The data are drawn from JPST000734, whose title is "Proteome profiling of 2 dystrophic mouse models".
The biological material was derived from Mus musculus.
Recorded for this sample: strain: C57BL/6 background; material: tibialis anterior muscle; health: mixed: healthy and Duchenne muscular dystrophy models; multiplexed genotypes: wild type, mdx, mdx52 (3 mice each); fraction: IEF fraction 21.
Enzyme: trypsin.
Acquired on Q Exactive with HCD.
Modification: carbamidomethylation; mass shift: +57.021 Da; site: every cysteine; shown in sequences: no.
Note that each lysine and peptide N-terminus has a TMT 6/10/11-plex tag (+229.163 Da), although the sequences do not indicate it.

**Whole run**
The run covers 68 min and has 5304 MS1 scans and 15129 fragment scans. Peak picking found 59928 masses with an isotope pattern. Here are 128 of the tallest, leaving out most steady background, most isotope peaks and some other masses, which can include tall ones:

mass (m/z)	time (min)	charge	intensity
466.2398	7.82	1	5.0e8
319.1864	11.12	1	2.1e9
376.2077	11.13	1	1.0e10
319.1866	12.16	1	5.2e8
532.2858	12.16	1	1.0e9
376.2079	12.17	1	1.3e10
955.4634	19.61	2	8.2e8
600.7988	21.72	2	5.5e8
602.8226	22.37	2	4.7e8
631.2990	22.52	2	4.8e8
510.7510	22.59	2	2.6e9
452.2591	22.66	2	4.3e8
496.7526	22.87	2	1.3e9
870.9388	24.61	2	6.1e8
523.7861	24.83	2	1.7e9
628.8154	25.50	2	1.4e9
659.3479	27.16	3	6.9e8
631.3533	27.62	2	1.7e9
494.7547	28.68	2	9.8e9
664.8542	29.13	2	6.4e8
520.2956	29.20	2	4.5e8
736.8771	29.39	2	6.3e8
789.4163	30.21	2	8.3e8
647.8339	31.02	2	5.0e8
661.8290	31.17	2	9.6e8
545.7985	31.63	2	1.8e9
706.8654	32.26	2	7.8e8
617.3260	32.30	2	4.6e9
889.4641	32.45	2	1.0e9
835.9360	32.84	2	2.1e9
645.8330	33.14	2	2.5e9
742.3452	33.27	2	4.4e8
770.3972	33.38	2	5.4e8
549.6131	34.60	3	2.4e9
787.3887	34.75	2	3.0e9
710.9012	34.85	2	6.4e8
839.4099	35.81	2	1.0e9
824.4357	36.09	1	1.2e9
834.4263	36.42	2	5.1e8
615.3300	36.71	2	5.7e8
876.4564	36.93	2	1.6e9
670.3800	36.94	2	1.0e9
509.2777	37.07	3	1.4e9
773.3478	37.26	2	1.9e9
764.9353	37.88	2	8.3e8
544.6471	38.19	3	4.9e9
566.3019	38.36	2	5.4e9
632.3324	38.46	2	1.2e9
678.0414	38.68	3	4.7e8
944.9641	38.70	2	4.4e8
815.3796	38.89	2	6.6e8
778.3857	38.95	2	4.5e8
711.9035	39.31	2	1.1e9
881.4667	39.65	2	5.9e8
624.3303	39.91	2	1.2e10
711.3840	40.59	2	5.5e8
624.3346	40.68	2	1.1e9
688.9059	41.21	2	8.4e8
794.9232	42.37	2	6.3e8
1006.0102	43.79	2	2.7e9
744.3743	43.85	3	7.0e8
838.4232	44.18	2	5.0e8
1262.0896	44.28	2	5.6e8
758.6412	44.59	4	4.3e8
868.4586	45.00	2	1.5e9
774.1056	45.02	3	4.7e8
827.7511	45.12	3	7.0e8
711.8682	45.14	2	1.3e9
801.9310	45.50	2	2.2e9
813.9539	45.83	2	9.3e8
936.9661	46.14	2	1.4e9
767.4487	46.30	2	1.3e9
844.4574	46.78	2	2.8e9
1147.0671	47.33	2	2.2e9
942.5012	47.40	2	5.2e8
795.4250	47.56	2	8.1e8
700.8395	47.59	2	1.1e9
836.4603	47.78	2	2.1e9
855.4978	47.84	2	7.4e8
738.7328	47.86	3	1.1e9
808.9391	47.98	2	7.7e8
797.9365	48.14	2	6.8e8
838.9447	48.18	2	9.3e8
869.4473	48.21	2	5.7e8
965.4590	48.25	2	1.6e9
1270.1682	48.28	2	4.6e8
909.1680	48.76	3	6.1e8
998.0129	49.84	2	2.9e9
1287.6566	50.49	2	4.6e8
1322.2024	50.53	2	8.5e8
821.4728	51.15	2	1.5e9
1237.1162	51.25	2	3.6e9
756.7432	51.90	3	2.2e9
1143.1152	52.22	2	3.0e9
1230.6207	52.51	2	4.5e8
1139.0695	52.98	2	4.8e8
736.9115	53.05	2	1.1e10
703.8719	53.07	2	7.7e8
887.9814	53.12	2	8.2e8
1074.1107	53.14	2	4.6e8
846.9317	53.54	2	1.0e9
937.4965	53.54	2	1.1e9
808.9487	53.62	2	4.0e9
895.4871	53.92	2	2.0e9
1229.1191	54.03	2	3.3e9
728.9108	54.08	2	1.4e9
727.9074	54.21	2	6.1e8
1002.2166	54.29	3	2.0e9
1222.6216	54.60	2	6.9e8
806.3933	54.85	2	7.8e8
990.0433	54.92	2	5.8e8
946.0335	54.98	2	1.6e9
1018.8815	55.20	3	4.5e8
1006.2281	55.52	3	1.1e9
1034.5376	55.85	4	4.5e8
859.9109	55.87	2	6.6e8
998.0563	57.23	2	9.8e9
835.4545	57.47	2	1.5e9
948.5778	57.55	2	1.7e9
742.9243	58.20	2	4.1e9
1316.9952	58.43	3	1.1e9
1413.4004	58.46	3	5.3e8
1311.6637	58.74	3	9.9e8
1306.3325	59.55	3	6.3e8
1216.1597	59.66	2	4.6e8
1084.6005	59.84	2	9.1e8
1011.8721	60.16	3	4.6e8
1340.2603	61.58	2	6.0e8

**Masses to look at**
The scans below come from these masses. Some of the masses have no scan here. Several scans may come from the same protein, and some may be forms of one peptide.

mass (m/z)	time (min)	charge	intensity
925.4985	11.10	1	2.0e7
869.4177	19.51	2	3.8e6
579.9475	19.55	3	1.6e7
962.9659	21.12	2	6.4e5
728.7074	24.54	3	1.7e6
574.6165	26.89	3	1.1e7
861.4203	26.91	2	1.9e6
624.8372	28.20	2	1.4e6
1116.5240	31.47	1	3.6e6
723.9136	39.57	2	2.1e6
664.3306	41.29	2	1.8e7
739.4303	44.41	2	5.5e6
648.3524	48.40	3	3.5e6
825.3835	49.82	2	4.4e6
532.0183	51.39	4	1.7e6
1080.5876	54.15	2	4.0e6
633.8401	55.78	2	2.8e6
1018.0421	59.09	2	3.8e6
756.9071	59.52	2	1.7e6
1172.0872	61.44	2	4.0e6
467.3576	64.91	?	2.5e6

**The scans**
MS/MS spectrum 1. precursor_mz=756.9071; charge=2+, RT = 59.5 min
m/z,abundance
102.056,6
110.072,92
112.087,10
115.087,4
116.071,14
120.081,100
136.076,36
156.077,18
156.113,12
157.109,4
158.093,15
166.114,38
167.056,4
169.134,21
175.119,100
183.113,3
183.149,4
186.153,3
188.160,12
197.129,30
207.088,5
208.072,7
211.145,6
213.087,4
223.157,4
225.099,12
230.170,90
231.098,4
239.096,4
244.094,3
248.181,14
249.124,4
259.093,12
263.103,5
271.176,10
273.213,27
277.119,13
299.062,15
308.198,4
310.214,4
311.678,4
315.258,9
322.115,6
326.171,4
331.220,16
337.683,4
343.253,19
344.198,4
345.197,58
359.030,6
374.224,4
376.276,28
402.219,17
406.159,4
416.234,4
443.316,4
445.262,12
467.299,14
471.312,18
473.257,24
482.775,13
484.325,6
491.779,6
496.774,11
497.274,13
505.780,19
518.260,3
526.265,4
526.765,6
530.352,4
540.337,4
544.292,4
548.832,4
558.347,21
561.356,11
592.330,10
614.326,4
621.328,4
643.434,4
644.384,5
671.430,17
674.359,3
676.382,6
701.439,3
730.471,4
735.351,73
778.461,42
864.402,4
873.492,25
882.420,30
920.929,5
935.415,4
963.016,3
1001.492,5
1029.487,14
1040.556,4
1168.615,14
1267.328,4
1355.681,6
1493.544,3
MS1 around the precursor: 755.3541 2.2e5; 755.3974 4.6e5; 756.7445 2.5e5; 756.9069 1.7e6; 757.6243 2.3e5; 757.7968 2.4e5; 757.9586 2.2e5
Likeliest peptide: DGAFDFFPVLR
Confidence: 0.99
Protein: Sulfate transporter (Slc26a2, Q62273)
Assignments: 112.09: imm R-NH3, 120.08: imm F, 157.11: y(1)-H2O, 158.09: y(1)-NH3, 175.12: y(1), 230.17: intact tag, 271.18: y(2)-NH3, 310.21: int(PVL), 344.20: int(FPV), 345.20: b(1), 374.22: a(2), 402.22: b(2), 445.26: a(3), 467.30: y(4)-NH3, 473.26: b(3), 484.33: y(4), 735.35: b(5), 778.46: y(6), 864.40: b(6)-H2O, 882.42: b(6), 1001.49: a(7), 1029.49: b(7), 1040.56: y(8), 1168.62: y(10)

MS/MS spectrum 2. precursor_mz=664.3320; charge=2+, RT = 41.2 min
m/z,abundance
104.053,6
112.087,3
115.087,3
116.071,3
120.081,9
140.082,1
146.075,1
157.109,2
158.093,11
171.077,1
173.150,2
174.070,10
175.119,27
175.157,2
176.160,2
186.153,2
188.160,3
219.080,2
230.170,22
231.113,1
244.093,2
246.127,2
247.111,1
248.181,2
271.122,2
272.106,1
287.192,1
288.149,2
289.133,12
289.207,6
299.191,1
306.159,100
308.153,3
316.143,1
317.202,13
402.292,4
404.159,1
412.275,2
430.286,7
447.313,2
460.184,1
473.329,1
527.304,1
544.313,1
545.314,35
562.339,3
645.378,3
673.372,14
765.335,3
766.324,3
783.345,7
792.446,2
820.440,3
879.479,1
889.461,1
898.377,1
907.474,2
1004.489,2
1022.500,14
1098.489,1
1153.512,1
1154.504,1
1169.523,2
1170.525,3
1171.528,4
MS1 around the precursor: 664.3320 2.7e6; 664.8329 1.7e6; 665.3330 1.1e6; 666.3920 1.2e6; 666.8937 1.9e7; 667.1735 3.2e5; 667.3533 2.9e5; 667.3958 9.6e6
Likeliest peptide: SLDQFSDMR
Confidence: 0.99
Protein: LIM domain only 7 (Lmo7, A0AAQ4VMW3)
Assignments: 104.05: imm M, 112.09: imm R-NH3, 120.08: imm F, 157.11: y(1)-H2O, 158.09: y(1)-NH3, 175.12: y(1), 230.17: intact tag, 244.09: int(DQ), 288.15: y(2)-H2O, 289.13: y(2)-NH3, 289.21: a(1), 306.16: y(2), 317.20: b(1), 402.29: a(2), 404.16: y(3)-NH3, 412.28: b(2)-H2O, 430.29: b(2), 527.30: b(3)-H2O, 545.31: b(3), 645.38: a(4), 673.37: b(4), 765.34: y(6)-H2O, 766.32: y(6)-NH3, 783.35: y(6), 792.45: a(5), 820.44: b(5), 879.48: a(6), 889.46: b(6)-H2O, 898.38: y(7), 907.47: b(6), 1004.49: b(7)-H2O, 1022.50: b(7)

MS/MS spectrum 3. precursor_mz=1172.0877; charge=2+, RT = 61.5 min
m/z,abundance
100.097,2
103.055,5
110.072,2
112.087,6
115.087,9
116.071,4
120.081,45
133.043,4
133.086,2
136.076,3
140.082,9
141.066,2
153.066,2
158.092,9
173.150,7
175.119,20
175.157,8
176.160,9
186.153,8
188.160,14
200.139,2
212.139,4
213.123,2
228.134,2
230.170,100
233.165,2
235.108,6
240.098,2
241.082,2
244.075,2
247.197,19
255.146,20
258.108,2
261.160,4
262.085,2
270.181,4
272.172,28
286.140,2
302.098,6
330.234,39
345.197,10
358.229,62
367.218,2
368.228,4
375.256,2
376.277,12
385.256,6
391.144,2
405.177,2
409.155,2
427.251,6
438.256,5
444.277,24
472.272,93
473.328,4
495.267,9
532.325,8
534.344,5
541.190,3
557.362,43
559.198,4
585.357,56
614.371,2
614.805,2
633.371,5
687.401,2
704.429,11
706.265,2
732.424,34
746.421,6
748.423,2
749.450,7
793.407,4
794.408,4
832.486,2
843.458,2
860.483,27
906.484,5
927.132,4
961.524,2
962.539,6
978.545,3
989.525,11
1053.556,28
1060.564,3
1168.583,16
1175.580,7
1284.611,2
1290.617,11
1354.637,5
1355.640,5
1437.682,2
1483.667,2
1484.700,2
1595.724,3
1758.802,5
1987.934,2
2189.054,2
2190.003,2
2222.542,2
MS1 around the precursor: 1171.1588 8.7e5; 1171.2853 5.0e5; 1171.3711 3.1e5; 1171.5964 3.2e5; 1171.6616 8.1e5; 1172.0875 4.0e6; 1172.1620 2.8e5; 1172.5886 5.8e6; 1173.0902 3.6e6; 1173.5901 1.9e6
Likeliest peptide: QNLFQEADDFLCTFLPR
Confidence: 0.99
Protein: Proteasome activator complex subunit 2 (Psme2, P97372)
Assignments: 112.09: imm R-NH3, 120.08: imm F, 133.04: imm C(cam), 158.09: y(1)-NH3, 175.12: y(1), 200.14: int(NL-CO), 228.13: int(NL), 230.17: intact tag, 233.17: int(LF-CO), 240.10: int(QE-H2O), 244.08: int(CT-H2O), 255.15: y(2)-NH3, 258.11: int(QE), 261.16: int(LF), 262.09: int(CT), 272.17: y(2), 302.10: int(ADD), 330.23: a(1), 358.23: b(1), 368.23: y(3)-NH3, 385.26: y(3), 391.14: int(CTF-H2O), 405.18: int(FQE), 409.16: int(CTF), 444.28: a(2), 472.27: b(2), 532.33: y(4), 557.36: a(3), 585.36: b(3), 633.37: y(5), 704.43: a(4), 732.42: b(4), 793.41: y(6), 832.49: a(5), 843.46: b(5)-NH3, 860.48: b(5), 906.48: y(7), 961.52: a(6), 989.53: b(6), 1053.56: y(8), 1060.56: b(7), 1168.58: y(9), 1175.58: b(8), 1290.62: b(9), 1354.64: y(11), 1355.64: y(11) iso1, 1437.68: b(10), 1758.80: y(14)

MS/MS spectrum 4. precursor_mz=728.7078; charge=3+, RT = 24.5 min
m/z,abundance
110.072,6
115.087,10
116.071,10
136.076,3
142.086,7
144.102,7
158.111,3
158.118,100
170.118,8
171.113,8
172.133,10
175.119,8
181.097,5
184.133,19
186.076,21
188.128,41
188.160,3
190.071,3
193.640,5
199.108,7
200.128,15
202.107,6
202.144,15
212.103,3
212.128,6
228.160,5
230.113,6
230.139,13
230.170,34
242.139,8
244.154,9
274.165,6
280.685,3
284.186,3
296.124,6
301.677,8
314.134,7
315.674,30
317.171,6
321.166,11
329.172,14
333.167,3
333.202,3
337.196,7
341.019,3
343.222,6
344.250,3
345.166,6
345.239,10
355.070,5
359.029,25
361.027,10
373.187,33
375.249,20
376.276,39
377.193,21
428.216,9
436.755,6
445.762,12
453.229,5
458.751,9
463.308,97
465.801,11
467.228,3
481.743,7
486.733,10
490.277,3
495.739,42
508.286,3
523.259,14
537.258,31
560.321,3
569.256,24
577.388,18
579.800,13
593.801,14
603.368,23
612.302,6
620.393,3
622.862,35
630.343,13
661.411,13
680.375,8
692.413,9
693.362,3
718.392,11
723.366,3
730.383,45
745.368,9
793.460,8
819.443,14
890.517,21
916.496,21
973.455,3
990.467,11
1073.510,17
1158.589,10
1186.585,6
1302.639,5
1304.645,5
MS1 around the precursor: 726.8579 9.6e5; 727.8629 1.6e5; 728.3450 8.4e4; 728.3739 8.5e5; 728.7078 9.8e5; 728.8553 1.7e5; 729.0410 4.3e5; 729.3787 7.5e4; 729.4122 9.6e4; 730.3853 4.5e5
Likeliest peptide: REDDTSGM(+15.99)LPTDRSK selected as M+2
Confidence: 0.85
Not ruled out: REDDTSGM(+15.99)LPTRDSK selected as M+2 0.05
The order of two neighbouring residues is in doubt.
Protein: LIM domain only 7 (Lmo7, A0AAQ4VMW3)
Assignments (first sequence): 193.64: b(1) 2+, 230.17: intact tag, 296.12: int(PTD-H2O), 314.13: int(PTD), 315.67: b(3) 2+, 373.19: b(4) 2+, 376.28: y(1), 463.31: y(2), 467.23: b(6) 2+, 486.73: b(7)-H2O 2+, 495.74: b(7) 2+, 569.26: b(8) 2+, 630.34: b(3), 745.37: b(4), 990.47: b(7), 1073.51: b(8)-CH4SO, 1186.59: b(9)-CH4SO

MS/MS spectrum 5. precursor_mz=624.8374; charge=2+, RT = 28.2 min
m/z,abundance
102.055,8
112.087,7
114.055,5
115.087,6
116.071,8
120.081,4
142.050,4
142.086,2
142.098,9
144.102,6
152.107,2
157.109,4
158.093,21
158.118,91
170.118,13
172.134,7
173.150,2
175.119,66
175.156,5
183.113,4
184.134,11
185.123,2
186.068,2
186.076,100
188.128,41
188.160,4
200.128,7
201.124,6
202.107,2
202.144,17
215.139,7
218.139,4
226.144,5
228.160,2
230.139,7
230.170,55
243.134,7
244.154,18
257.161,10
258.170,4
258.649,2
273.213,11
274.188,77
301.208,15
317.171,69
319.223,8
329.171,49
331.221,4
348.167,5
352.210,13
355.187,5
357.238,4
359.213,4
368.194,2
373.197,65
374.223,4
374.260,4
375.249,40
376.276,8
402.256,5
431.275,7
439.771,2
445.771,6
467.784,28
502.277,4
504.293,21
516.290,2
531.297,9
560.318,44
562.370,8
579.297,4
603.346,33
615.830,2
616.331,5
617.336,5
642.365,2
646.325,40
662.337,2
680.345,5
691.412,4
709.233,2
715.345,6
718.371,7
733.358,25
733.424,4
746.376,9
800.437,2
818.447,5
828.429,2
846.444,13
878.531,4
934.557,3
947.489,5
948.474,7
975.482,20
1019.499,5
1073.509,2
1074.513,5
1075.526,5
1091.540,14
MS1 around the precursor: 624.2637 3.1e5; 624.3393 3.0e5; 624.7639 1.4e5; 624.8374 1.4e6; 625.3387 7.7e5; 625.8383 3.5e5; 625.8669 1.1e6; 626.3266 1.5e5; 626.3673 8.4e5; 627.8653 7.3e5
Likeliest peptide: ATEDSLEVR
Confidence: 0.99
Protein: Unconventional myosin-Ic (Myo1c, Q9WTI7)
Assignments: 102.06: imm E, 112.09: imm R-NH3, 157.11: y(1)-H2O, 158.09: y(1)-NH3, 175.12: y(1), 230.17: intact tag, 257.16: y(2)-NH3, 273.21: a(1), 274.19: y(2), 301.21: b(1), 374.26: a(2), 402.26: b(2), 531.30: b(3), 603.35: y(5), 615.83: p-H2O 2+, 646.33: b(4), 715.35: b(5)-H2O, 718.37: y(6), 733.36: b(5), 818.45: a(6), 828.43: b(6)-H2O, 846.44: b(6), 947.49: a(7), 975.48: b(7)

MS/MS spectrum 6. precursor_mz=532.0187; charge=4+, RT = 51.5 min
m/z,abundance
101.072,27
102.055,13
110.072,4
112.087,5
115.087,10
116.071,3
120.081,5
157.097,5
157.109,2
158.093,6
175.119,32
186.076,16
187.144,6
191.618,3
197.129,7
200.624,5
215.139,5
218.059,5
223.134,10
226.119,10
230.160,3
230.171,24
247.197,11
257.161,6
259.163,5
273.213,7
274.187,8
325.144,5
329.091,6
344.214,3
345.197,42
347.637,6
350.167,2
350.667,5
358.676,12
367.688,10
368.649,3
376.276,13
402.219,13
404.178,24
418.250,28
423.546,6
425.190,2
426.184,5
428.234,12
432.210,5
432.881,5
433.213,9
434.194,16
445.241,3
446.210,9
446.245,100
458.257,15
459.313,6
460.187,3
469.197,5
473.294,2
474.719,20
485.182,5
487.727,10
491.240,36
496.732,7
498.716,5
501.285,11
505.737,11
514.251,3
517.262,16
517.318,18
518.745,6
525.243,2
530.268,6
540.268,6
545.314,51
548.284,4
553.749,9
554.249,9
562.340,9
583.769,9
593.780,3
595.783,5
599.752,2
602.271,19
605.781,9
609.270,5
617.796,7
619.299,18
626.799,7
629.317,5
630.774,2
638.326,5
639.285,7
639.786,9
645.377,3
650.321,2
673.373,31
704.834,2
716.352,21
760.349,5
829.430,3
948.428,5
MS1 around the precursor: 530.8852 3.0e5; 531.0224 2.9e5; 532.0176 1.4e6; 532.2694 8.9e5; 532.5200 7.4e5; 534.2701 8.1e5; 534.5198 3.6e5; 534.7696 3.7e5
Likeliest peptide: DTVQLETLELPQGCVR + a calcium ion in place of two protons (+37.947 Da) (site open)
Confidence: 0.90
Protein: Peptidyl-prolyl cis-trans isomerase FKBP10 (Fkbp10, Q61576)
Assignments: 101.07: imm Q, 102.06: imm E, 112.09: imm R-NH3, 157.11: y(1)-H2O, 158.09: y(1)-NH3, 175.12: y(1), 187.14: int(TL-CO), 197.13: int(TL-H2O), 215.14: int(TL), 218.06: int(GC), 226.12: int(PQ), 230.17: intact tag, 257.16: y(2)-NH3, 274.19: y(2), 345.20: b(1), 350.17: y(6)-NH3 2+, 358.68: y(6) 2+, 418.25: a(2), 428.23: b(2)-H2O, 446.25: b(2), 491.24: y(4), 498.72: y(8) 2+, 517.32: a(3), 545.31: b(3), 602.27: y(5)-NH3, 605.78: y(10) 2+, 619.30: y(5), 645.38: a(4), 673.37: b(4), 716.35: y(6), 829.43: y(7)

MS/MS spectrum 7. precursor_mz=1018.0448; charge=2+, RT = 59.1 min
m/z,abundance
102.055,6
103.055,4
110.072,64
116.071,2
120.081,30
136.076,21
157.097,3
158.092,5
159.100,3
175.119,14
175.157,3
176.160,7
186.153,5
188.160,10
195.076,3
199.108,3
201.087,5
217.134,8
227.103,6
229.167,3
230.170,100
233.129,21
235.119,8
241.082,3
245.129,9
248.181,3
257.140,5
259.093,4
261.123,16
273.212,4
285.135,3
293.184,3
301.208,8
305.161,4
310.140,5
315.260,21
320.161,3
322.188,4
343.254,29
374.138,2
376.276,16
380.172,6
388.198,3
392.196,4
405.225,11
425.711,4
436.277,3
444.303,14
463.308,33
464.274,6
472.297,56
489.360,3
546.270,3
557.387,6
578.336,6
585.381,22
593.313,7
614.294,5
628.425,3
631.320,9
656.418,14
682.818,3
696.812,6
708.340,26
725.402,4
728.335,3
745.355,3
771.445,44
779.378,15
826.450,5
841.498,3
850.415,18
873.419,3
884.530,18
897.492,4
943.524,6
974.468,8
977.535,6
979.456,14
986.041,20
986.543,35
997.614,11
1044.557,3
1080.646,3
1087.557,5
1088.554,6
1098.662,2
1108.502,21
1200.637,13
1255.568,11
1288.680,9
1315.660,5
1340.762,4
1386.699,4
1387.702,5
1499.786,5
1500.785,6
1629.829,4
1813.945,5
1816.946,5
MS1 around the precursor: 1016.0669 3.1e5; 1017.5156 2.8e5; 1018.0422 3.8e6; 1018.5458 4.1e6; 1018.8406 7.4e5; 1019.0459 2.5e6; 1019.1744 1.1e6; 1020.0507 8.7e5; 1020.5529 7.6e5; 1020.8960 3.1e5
Likeliest peptide: LELADLLTQNPEM(+15.99)FR
Confidence: 0.99
Protein: Ubiquitin/ISG15-conjugating enzyme E2 L6 (Ube2l6, Q9QZU9)
Assignments: 102.06: imm E, 120.08: imm F, 158.09: y(1)-NH3, 175.12: y(1), 230.17: intact tag, 305.16: y(2)-NH3, 315.26: a(1), 322.19: y(2), 343.25: b(1), 374.14: int(PEM(+15.99)), 405.23: y(3)-CH4SO, 444.30: a(2), 472.30: b(2), 557.39: a(3), 585.38: b(3), 628.43: a(4), 631.32: y(5)-CH4SO, 656.42: b(4), 771.45: b(5), 873.42: y(7)-CH4SO, 884.53: b(6), 974.47: y(8)-CH4SO, 986.04: p-CH4SO 2+, 986.54: p-CH4SO 2+ iso1, 997.61: b(7), 1080.65: b(8)-H2O, 1087.56: y(9)-CH4SO, 1088.55: y(9)-CH4SO iso1, 1098.66: b(8), 1200.64: y(10)-CH4SO, 1315.66: y(11)-CH4SO, 1340.76: b(10), 1386.70: y(12)-CH4SO, 1387.70: y(12)-CH4SO iso1, 1499.79: y(13)-CH4SO, 1500.79: y(13)-CH4SO iso1
Likely co-fragmented peptide: AYEDAAEEFHPYIPFFATFDSK (3+, m/z 1018.51): 376.28: y(1), 463.31: y(2), 464.27: b(2), 578.34: y(3), 593.31: b(3), 708.34: b(4), 725.40: y(4), 779.38: b(5), 826.45: y(5), 850.42: b(6), 897.49: y(6), 979.46: b(7), 1044.56: y(7), 1108.50: b(8), 1255.57: b(9), 1288.68: y(9)

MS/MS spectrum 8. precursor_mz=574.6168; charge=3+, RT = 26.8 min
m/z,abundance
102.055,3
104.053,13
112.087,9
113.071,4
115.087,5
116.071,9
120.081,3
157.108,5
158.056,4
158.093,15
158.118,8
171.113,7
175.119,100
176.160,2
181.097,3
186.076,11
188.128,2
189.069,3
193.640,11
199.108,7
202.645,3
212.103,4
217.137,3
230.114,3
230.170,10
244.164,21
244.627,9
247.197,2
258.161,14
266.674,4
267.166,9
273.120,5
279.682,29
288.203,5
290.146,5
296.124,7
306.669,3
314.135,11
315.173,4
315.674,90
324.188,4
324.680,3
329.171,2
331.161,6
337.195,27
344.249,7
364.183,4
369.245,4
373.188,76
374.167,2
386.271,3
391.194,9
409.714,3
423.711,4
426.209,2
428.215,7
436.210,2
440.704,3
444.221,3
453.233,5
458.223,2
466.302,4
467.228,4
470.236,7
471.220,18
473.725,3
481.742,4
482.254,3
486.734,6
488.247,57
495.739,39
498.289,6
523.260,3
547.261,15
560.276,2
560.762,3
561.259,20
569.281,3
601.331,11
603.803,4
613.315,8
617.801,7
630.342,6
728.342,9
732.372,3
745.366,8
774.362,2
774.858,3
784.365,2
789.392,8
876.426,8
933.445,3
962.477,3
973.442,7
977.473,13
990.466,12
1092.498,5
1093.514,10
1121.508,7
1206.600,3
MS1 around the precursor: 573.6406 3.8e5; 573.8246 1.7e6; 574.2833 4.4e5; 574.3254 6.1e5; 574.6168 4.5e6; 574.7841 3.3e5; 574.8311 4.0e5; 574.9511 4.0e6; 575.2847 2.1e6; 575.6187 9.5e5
Likeliest peptide: REDDTSGMLPTDR
Confidence: 0.99
Protein: LIM domain only 7 (Lmo7, A0AAQ4VMW3)
Assignments: 102.06: imm E, 104.05: imm M, 112.09: imm R-NH3, 157.11: y(1)-H2O, 158.09: y(1)-NH3, 171.11: int(PT-CO), 175.12: y(1), 181.10: int(PT-H2O), 189.07: int(GM), 193.64: b(1) 2+, 199.11: int(PT), 230.17: intact tag, 244.63: y(4) 2+, 258.16: b(2) 2+, 273.12: y(2)-NH3, 290.15: y(2), 296.12: int(PTD-H2O), 306.67: b(3)-H2O 2+, 314.14: int(PTD), 315.67: b(3) 2+, 364.18: b(4)-H2O 2+, 373.19: b(4) 2+, 374.17: y(3)-NH3, 386.27: b(1), 391.19: y(3), 423.71: b(5) 2+, 458.22: b(6)-H2O 2+, 467.23: b(6) 2+, 470.24: y(4)-H2O, 471.22: y(4)-NH3, 486.73: b(7)-H2O 2+, 488.25: y(4), 495.74: b(7) 2+, 498.29: b(2)-NH3, 561.26: b(8) 2+, 601.33: y(5), 613.32: b(3)-NH3, 617.80: b(9) 2+, 630.34: b(3), 728.34: b(4)-NH3, 732.37: y(6), 745.37: b(4), 774.36: b(12) 2+, 774.86: b(12) 2+ iso1, 789.39: y(7), 876.43: y(8), 933.45: b(6), 962.48: a(7), 973.44: b(7)-NH3, 977.47: y(9), 990.47: b(7), 1092.50: y(10), 1093.51: a(8), 1121.51: b(8)

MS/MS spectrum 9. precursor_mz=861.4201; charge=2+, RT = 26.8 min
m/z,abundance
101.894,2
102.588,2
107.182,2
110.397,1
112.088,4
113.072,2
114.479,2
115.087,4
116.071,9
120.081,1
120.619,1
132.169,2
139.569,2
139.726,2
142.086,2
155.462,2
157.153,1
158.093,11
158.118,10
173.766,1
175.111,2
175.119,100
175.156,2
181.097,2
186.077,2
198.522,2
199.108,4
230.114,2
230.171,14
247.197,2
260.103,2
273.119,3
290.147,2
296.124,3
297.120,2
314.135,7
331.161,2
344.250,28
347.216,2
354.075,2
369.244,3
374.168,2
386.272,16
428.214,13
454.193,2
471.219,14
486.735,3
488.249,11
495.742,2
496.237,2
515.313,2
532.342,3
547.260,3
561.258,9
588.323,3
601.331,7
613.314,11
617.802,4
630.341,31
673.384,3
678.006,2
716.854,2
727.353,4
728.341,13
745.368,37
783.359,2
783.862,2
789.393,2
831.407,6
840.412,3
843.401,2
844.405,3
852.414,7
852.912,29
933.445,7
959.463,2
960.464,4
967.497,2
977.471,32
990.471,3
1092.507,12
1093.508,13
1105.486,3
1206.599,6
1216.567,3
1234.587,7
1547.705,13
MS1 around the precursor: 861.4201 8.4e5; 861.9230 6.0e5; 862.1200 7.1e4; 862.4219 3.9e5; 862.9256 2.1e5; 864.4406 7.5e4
Same neutral mass as scan 8, in a different charge state and at about the same time. Recurring here: scan 8's b(9) 2+, y(1), y(2), y(4), y(5), y(7), y(9) and y(10).
Likeliest peptide: REDDTSGMLPTDR
Confidence: 0.99
Protein: LIM domain only 7 (Lmo7, A0AAQ4VMW3)
Assignments: 112.09: imm R-NH3, 158.09: y(1)-NH3, 175.12: y(1), 181.10: int(PT-H2O), 199.11: int(PT), 230.17: intact tag, 273.12: y(2)-NH3, 290.15: y(2), 296.12: int(PTD-H2O), 314.14: int(PTD), 374.17: y(3)-NH3, 386.27: b(1), 471.22: y(4)-NH3, 486.74: b(7)-H2O 2+, 488.25: y(4), 495.74: b(7) 2+, 515.31: b(2), 561.26: b(8) 2+, 601.33: y(5), 613.31: b(3)-NH3, 617.80: b(9) 2+, 630.34: b(3), 716.85: b(11) 2+, 727.35: b(4)-H2O, 728.34: b(4)-NH3, 745.37: b(4), 789.39: y(7), 852.41: p-H2O 2+, 852.91: p-NH3 2+, 933.45: b(6), 959.46: y(9)-H2O, 977.47: y(9), 990.47: b(7), 1092.51: y(10), 1093.51: y(10) iso1, 1206.60: a(9), 1234.59: b(9), 1547.71: b(12)

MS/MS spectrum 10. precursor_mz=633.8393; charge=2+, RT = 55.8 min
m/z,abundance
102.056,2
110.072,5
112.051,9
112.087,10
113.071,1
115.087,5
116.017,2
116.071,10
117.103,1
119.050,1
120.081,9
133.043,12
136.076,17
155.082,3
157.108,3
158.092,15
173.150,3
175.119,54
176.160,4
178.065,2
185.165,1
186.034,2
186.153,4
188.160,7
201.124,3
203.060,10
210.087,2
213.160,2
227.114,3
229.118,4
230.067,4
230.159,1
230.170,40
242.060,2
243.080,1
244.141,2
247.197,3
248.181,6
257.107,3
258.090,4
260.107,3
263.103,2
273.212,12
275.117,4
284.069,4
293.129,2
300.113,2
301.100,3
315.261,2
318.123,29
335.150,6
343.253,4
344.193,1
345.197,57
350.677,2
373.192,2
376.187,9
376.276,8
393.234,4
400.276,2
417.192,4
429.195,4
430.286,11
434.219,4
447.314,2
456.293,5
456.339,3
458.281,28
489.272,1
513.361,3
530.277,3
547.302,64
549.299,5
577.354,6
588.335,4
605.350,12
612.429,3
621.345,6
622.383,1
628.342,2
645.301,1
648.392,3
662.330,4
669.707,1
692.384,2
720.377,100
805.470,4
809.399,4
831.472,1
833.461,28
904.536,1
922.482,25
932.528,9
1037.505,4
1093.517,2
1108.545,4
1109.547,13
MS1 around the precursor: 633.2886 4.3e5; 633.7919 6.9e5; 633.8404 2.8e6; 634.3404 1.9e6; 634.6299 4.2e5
Likeliest peptide: DLFDLVCR
Confidence: 0.99
Protein: Merlin (Nf2, P46662)
Assignments: 112.09: imm R-NH3, 120.08: imm F, 133.04: imm C(cam), 157.11: y(1)-H2O, 158.09: y(1)-NH3, 175.12: y(1), 185.17: int(LV-CO), 201.12: int(DL-CO), 213.16: int(LV), 229.12: int(DL), 230.17: intact tag, 260.11: int(VC), 263.10: int(FD), 318.12: y(2)-NH3, 335.15: y(2), 345.20: b(1), 373.19: int(LVC), 376.19: int(LFD), 417.19: y(3)-NH3, 430.29: a(2), 434.22: y(3), 458.28: b(2), 489.27: int(LFDL), 530.28: y(4)-NH3, 547.30: y(4), 577.35: a(3), 605.35: b(3), 645.30: y(5)-NH3, 662.33: y(5), 692.38: a(4), 720.38: b(4), 805.47: a(5), 809.40: y(6), 833.46: b(5), 904.54: a(6), 922.48: y(7), 932.53: b(6)

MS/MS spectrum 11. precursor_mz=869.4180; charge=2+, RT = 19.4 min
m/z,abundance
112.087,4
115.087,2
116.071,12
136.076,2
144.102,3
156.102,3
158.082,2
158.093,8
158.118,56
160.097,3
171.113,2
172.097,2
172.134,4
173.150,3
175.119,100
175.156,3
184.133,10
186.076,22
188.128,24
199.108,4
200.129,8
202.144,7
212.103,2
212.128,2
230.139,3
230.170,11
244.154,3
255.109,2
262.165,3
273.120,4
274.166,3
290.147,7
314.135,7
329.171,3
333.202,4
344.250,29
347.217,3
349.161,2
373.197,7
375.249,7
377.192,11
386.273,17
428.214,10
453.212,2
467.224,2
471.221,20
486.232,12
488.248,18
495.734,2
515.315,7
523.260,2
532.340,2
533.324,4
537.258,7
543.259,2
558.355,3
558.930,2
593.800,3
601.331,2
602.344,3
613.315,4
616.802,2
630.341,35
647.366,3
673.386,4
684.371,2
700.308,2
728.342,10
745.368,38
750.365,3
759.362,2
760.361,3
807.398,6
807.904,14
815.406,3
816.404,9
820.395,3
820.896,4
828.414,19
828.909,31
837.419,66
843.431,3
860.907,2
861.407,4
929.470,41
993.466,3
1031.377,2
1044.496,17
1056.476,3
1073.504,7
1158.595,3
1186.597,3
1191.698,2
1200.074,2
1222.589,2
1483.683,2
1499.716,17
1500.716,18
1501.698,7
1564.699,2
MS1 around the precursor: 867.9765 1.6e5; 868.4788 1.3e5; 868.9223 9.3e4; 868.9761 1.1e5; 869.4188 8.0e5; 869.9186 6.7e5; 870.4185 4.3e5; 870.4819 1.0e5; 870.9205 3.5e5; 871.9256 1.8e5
Against scan 8, this peptide measures about 15.99 Da heavier. Recurring here: that scan's b(3), b(4), b(6) 2+, b(7) 2+, y(1), y(2), y(4) and y(5). Moved by the same mass: scan 8's y(9) to 993.47.
Likeliest peptide: REDDTSGM(+15.99)LPTDR
Confidence: 0.99
Protein: LIM domain only 7 (Lmo7, A0AAQ4VMW3)
Assignments: 112.09: imm R-NH3, 158.09: y(1)-NH3, 175.12: y(1), 230.17: intact tag, 273.12: y(2)-NH3, 290.15: y(2), 314.14: int(PTD), 386.27: b(1), 467.22: b(6) 2+, 471.22: y(4)-NH3, 488.25: y(4), 495.73: b(7) 2+, 515.32: b(2), 601.33: y(5), 602.34: a(3), 613.32: b(3)-NH3, 630.34: b(3), 684.37: y(6)-CH4SO, 728.34: b(4)-NH3, 745.37: b(4), 828.41: b(5)-H2O, 837.42: p-CH4SO 2+, 860.91: p-NH3 2+, 861.41: p-NH3 2+ iso1, 929.47: y(9)-CH4SO, 993.47: y(9), 1044.50: y(10)-CH4SO, 1073.50: b(8)-CH4SO, 1186.60: b(9)-CH4SO, 1499.72: b(12)-CH4SO, 1500.72: b(12)-CH4SO iso1

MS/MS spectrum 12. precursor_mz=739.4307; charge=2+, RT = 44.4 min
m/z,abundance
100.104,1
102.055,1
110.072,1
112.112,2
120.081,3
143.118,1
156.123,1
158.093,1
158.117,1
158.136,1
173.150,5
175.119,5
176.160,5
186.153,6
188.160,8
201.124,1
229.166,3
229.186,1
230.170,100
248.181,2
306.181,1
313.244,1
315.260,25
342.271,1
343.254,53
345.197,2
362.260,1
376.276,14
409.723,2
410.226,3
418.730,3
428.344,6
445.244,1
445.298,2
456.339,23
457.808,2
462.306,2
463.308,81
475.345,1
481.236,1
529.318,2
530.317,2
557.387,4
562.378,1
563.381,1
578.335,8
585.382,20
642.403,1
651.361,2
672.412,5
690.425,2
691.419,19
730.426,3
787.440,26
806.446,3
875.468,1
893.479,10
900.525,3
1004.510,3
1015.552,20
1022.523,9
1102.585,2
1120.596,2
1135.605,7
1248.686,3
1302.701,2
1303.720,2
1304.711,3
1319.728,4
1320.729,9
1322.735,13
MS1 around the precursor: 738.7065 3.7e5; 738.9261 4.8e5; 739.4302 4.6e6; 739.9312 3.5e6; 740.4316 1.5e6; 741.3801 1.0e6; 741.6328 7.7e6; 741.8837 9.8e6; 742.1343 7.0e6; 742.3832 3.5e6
Likeliest peptide: LIESDLN(+0.98)SK
Confidence: 0.99
Protein: Protein phosphatase 1 regulatory subunit 12B (Ppp1r12b, Q8BG95)
Assignments: 102.06: imm E, 230.17: intact tag, 315.26: a(1), 343.25: b(1), 376.28: y(1), 428.34: a(2), 445.30: y(2)-H2O, 456.34: b(2), 463.31: y(2), 557.39: a(3), 578.34: y(3), 585.38: b(3), 672.41: b(4), 691.42: y(4), 730.43: p-H2O 2+, 787.44: b(5), 806.45: y(5), 875.47: y(6)-H2O, 893.48: y(6), 900.53: b(6), 1004.51: y(7)-H2O, 1015.55: b(7), 1022.52: y(7), 1102.59: b(8), 1135.61: y(8)

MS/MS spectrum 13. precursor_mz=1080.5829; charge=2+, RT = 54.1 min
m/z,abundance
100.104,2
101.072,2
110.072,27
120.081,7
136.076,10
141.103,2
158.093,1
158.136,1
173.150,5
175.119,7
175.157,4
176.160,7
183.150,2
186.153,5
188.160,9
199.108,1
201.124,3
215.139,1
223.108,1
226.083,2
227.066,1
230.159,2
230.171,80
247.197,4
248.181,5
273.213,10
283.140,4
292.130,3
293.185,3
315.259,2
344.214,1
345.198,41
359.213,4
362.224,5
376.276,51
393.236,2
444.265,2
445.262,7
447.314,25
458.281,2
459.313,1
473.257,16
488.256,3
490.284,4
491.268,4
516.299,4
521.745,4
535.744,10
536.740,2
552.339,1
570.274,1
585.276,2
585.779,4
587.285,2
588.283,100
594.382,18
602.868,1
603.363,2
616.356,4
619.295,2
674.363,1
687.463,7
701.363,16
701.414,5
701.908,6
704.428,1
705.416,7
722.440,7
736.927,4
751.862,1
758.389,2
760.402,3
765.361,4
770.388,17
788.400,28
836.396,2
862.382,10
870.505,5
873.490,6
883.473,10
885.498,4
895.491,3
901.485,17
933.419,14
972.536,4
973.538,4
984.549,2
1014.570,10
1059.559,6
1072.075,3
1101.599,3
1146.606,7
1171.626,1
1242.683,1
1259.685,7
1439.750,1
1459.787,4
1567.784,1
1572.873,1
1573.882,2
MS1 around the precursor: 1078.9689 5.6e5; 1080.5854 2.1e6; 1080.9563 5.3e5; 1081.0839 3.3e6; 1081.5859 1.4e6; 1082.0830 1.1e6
Likeliest peptide: DQDISILSSSYQFAK
Confidence: 0.99
Protein: Zinc finger FYVE domain-containing protein 16 (Zfyve16, Q80U44)
Assignments: 101.07: imm Q, 120.08: imm F, 136.08: imm Y, 201.12: int(IS), 230.17: intact tag, 292.13: int(YQ), 345.20: b(1), 376.28: y(1), 445.26: a(2), 447.31: y(2), 473.26: b(2), 570.27: b(3)-H2O, 588.28: b(3), 594.38: y(3), 701.36: b(4), 704.43: y(4)-H2O, 705.42: y(4)-NH3, 722.44: y(4), 760.40: a(5), 770.39: b(5)-H2O, 788.40: b(5), 873.49: a(6), 883.47: b(6)-H2O, 885.50: y(5), 901.49: b(6), 972.54: y(6), 973.54: y(6) iso1, 1014.57: b(7), 1059.56: y(7), 1072.08: p-NH3 2+, 1101.60: b(8), 1146.61: y(8), 1259.69: y(9), 1572.87: y(12), 1573.88: y(12) iso1

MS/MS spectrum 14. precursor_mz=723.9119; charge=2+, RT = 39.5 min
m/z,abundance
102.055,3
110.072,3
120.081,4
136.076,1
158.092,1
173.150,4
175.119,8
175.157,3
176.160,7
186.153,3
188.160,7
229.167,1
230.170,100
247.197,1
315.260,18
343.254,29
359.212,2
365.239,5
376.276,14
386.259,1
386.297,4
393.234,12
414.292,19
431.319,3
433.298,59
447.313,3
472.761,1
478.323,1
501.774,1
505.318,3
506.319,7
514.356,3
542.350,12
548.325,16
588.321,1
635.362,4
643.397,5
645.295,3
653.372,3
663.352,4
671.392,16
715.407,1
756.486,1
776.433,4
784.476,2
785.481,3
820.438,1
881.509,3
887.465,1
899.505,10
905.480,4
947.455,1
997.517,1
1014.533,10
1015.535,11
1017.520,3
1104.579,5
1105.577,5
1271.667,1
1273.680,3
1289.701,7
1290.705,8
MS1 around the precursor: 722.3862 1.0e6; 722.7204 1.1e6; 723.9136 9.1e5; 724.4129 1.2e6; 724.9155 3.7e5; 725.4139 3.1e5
Likeliest peptide: LAQELDDGK
Confidence: 0.99
Protein: Phosphoacetylglucosamine mutase (Pgm3, Q9CYR6)
Assignments: 102.06: imm E, 230.17: intact tag, 315.26: a(1), 343.25: b(1), 376.28: y(1), 386.30: a(2), 414.29: b(2), 433.30: y(2), 514.36: a(3), 542.35: b(3), 548.33: y(3), 643.40: a(4), 663.35: y(4), 671.39: b(4), 715.41: p-NH3 2+, 756.49: a(5), 776.43: y(5), 784.48: b(5), 887.47: y(6)-H2O, 899.51: b(6), 905.48: y(6), 1014.53: b(7), 1015.54: y(7)-H2O, 1104.58: y(8), 1105.58: y(8) iso1

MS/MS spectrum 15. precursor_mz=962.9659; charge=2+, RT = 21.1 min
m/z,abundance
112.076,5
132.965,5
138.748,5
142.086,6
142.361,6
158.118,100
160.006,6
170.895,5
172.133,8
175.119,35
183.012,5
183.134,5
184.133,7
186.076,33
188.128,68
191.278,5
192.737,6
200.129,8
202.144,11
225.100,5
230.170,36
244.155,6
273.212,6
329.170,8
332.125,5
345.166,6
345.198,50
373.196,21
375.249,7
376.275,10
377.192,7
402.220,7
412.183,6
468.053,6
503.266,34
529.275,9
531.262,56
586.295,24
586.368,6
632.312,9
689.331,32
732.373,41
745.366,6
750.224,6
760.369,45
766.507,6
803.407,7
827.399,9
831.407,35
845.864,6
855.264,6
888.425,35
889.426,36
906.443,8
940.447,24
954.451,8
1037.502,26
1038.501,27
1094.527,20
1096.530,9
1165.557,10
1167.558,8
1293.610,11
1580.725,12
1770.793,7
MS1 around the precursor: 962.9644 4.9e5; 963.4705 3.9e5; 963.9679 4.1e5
Likeliest peptide: DGETGAAGPP(+15.99)GPSGPAGER
Confidence: 0.75
Protein: Collagen alpha-1(II) chain (Col2a1, P28481), if the peptide is right
Assignments: 175.12: y(1), 230.17: intact tag, 345.20: b(1), 402.22: b(2), 412.18: int(P(+15.99)GPSG), 503.27: a(3), 529.28: y(5), 531.26: b(3), 586.30: y(6), 632.31: b(4), 689.33: b(5), 732.37: a(6), 760.37: b(6), 803.41: a(7), 827.40: y(9), 831.41: b(7), 888.43: b(8), 889.43: b(8) iso1, 940.45: y(10), 954.45: p-NH3 2+, 1037.50: y(11), 1038.50: y(11) iso1, 1094.53: y(12), 1165.56: y(13), 1293.61: y(15), 1580.73: y(18)

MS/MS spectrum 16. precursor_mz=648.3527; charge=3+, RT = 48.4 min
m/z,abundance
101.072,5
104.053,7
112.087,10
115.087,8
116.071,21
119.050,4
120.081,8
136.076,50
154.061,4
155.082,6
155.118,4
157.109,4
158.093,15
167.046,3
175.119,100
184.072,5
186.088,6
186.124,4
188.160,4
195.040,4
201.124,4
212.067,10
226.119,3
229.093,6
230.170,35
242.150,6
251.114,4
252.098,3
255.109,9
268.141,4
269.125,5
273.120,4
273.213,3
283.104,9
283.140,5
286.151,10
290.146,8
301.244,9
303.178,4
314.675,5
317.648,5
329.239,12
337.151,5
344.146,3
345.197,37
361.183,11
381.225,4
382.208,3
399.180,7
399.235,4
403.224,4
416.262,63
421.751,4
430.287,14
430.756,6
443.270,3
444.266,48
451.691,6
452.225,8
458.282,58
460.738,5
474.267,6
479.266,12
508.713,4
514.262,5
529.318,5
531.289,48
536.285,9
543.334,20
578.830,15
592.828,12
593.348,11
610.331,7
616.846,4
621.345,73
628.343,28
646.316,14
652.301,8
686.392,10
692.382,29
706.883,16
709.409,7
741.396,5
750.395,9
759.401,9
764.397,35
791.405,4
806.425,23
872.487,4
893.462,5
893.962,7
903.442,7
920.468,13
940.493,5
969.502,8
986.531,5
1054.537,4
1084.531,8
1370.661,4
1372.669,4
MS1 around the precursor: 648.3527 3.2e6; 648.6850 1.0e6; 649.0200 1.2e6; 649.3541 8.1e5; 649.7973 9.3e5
Likeliest peptide: VDVE(+14.02)RDNLIDDLQR
Confidence: 0.90
Protein: Desmin (Des, P31001)
Assignments: 101.07: imm Q, 112.09: imm R-NH3, 157.11: y(1)-H2O, 158.09: y(1)-NH3, 175.12: y(1), 230.17: intact tag, 242.15: int(LQ), 286.15: y(2)-NH3, 301.24: a(1), 303.18: y(2), 329.24: b(1), 344.15: int(IDD), 399.24: y(3)-NH3, 416.26: y(3), 421.75: b(5) 2+, 444.27: b(2), 479.27: b(6) 2+, 514.26: y(4)-NH3, 531.29: y(4), 536.29: b(7) 2+, 543.33: b(3), 592.83: b(8) 2+, 646.32: y(5), 686.39: b(4), 706.88: b(10) 2+, 741.40: y(6)-H2O, 750.40: y(12) 2+, 759.40: y(6), 764.40: b(11) 2+, 872.49: y(7), 940.49: b(6)-NH3, 969.50: y(8)-NH3, 986.53: y(8), 1054.54: b(7)-NH3, 1084.53: y(9)-NH3

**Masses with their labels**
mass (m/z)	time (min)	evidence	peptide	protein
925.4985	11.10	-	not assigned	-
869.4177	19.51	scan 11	REDDTSGM(+15.99)LPTDR	Lmo7
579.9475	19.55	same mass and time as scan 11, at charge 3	REDDTSGM(+15.99)LPTDR	Lmo7
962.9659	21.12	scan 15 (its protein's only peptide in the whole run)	DGETGAAGPP(+15.99)GPSGPAGER (uncertain)	Col2a1, if the peptide is right (rests on one peptide)
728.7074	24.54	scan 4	REDDTSGM(+15.99)LPTDRSK selected as M+2	Lmo7
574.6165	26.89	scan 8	REDDTSGMLPTDR	Lmo7
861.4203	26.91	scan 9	REDDTSGMLPTDR	Lmo7
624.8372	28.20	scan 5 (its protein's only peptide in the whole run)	ATEDSLEVR	Myo1c (rests on one peptide)
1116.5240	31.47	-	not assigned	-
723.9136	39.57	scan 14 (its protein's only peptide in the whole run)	LAQELDDGK	Pgm3 (rests on one peptide)
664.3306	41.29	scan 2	SLDQFSDMR	Lmo7
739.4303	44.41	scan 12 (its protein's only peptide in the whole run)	LIESDLN(+0.98)SK	Ppp1r12b (rests on one peptide)
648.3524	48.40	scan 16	VDVE(+14.02)RDNLIDDLQR	Des
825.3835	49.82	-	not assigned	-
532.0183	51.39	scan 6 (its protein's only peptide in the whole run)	DTVQLETLELPQGCVR plus a calcium ion in place of two protons (+37.947 Da), site not determined	Fkbp10 (rests on one peptide)
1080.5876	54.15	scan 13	DQDISILSSSYQFAK	Zfyve16
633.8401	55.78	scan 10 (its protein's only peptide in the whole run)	DLFDLVCR	Nf2 (rests on one peptide)
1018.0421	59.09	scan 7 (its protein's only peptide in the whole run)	LELADLLTQNPEM(+15.99)FR	Ube2l6 (rests on one peptide)
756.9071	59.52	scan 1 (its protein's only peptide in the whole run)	DGAFDFFPVLR	Slc26a2 (rests on one peptide)
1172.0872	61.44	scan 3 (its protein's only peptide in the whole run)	QNLFQEADDFLCTFLPR	Psme2 (rests on one peptide)
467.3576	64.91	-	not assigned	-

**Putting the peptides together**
- Scans 2, 4, 8, 9 and 11: 3 peptides of LIM domain only 7 (Lmo7, A0AAQ4VMW3). These scans cover residues 1028-1036 and 1443-1457 of its 1713 residues.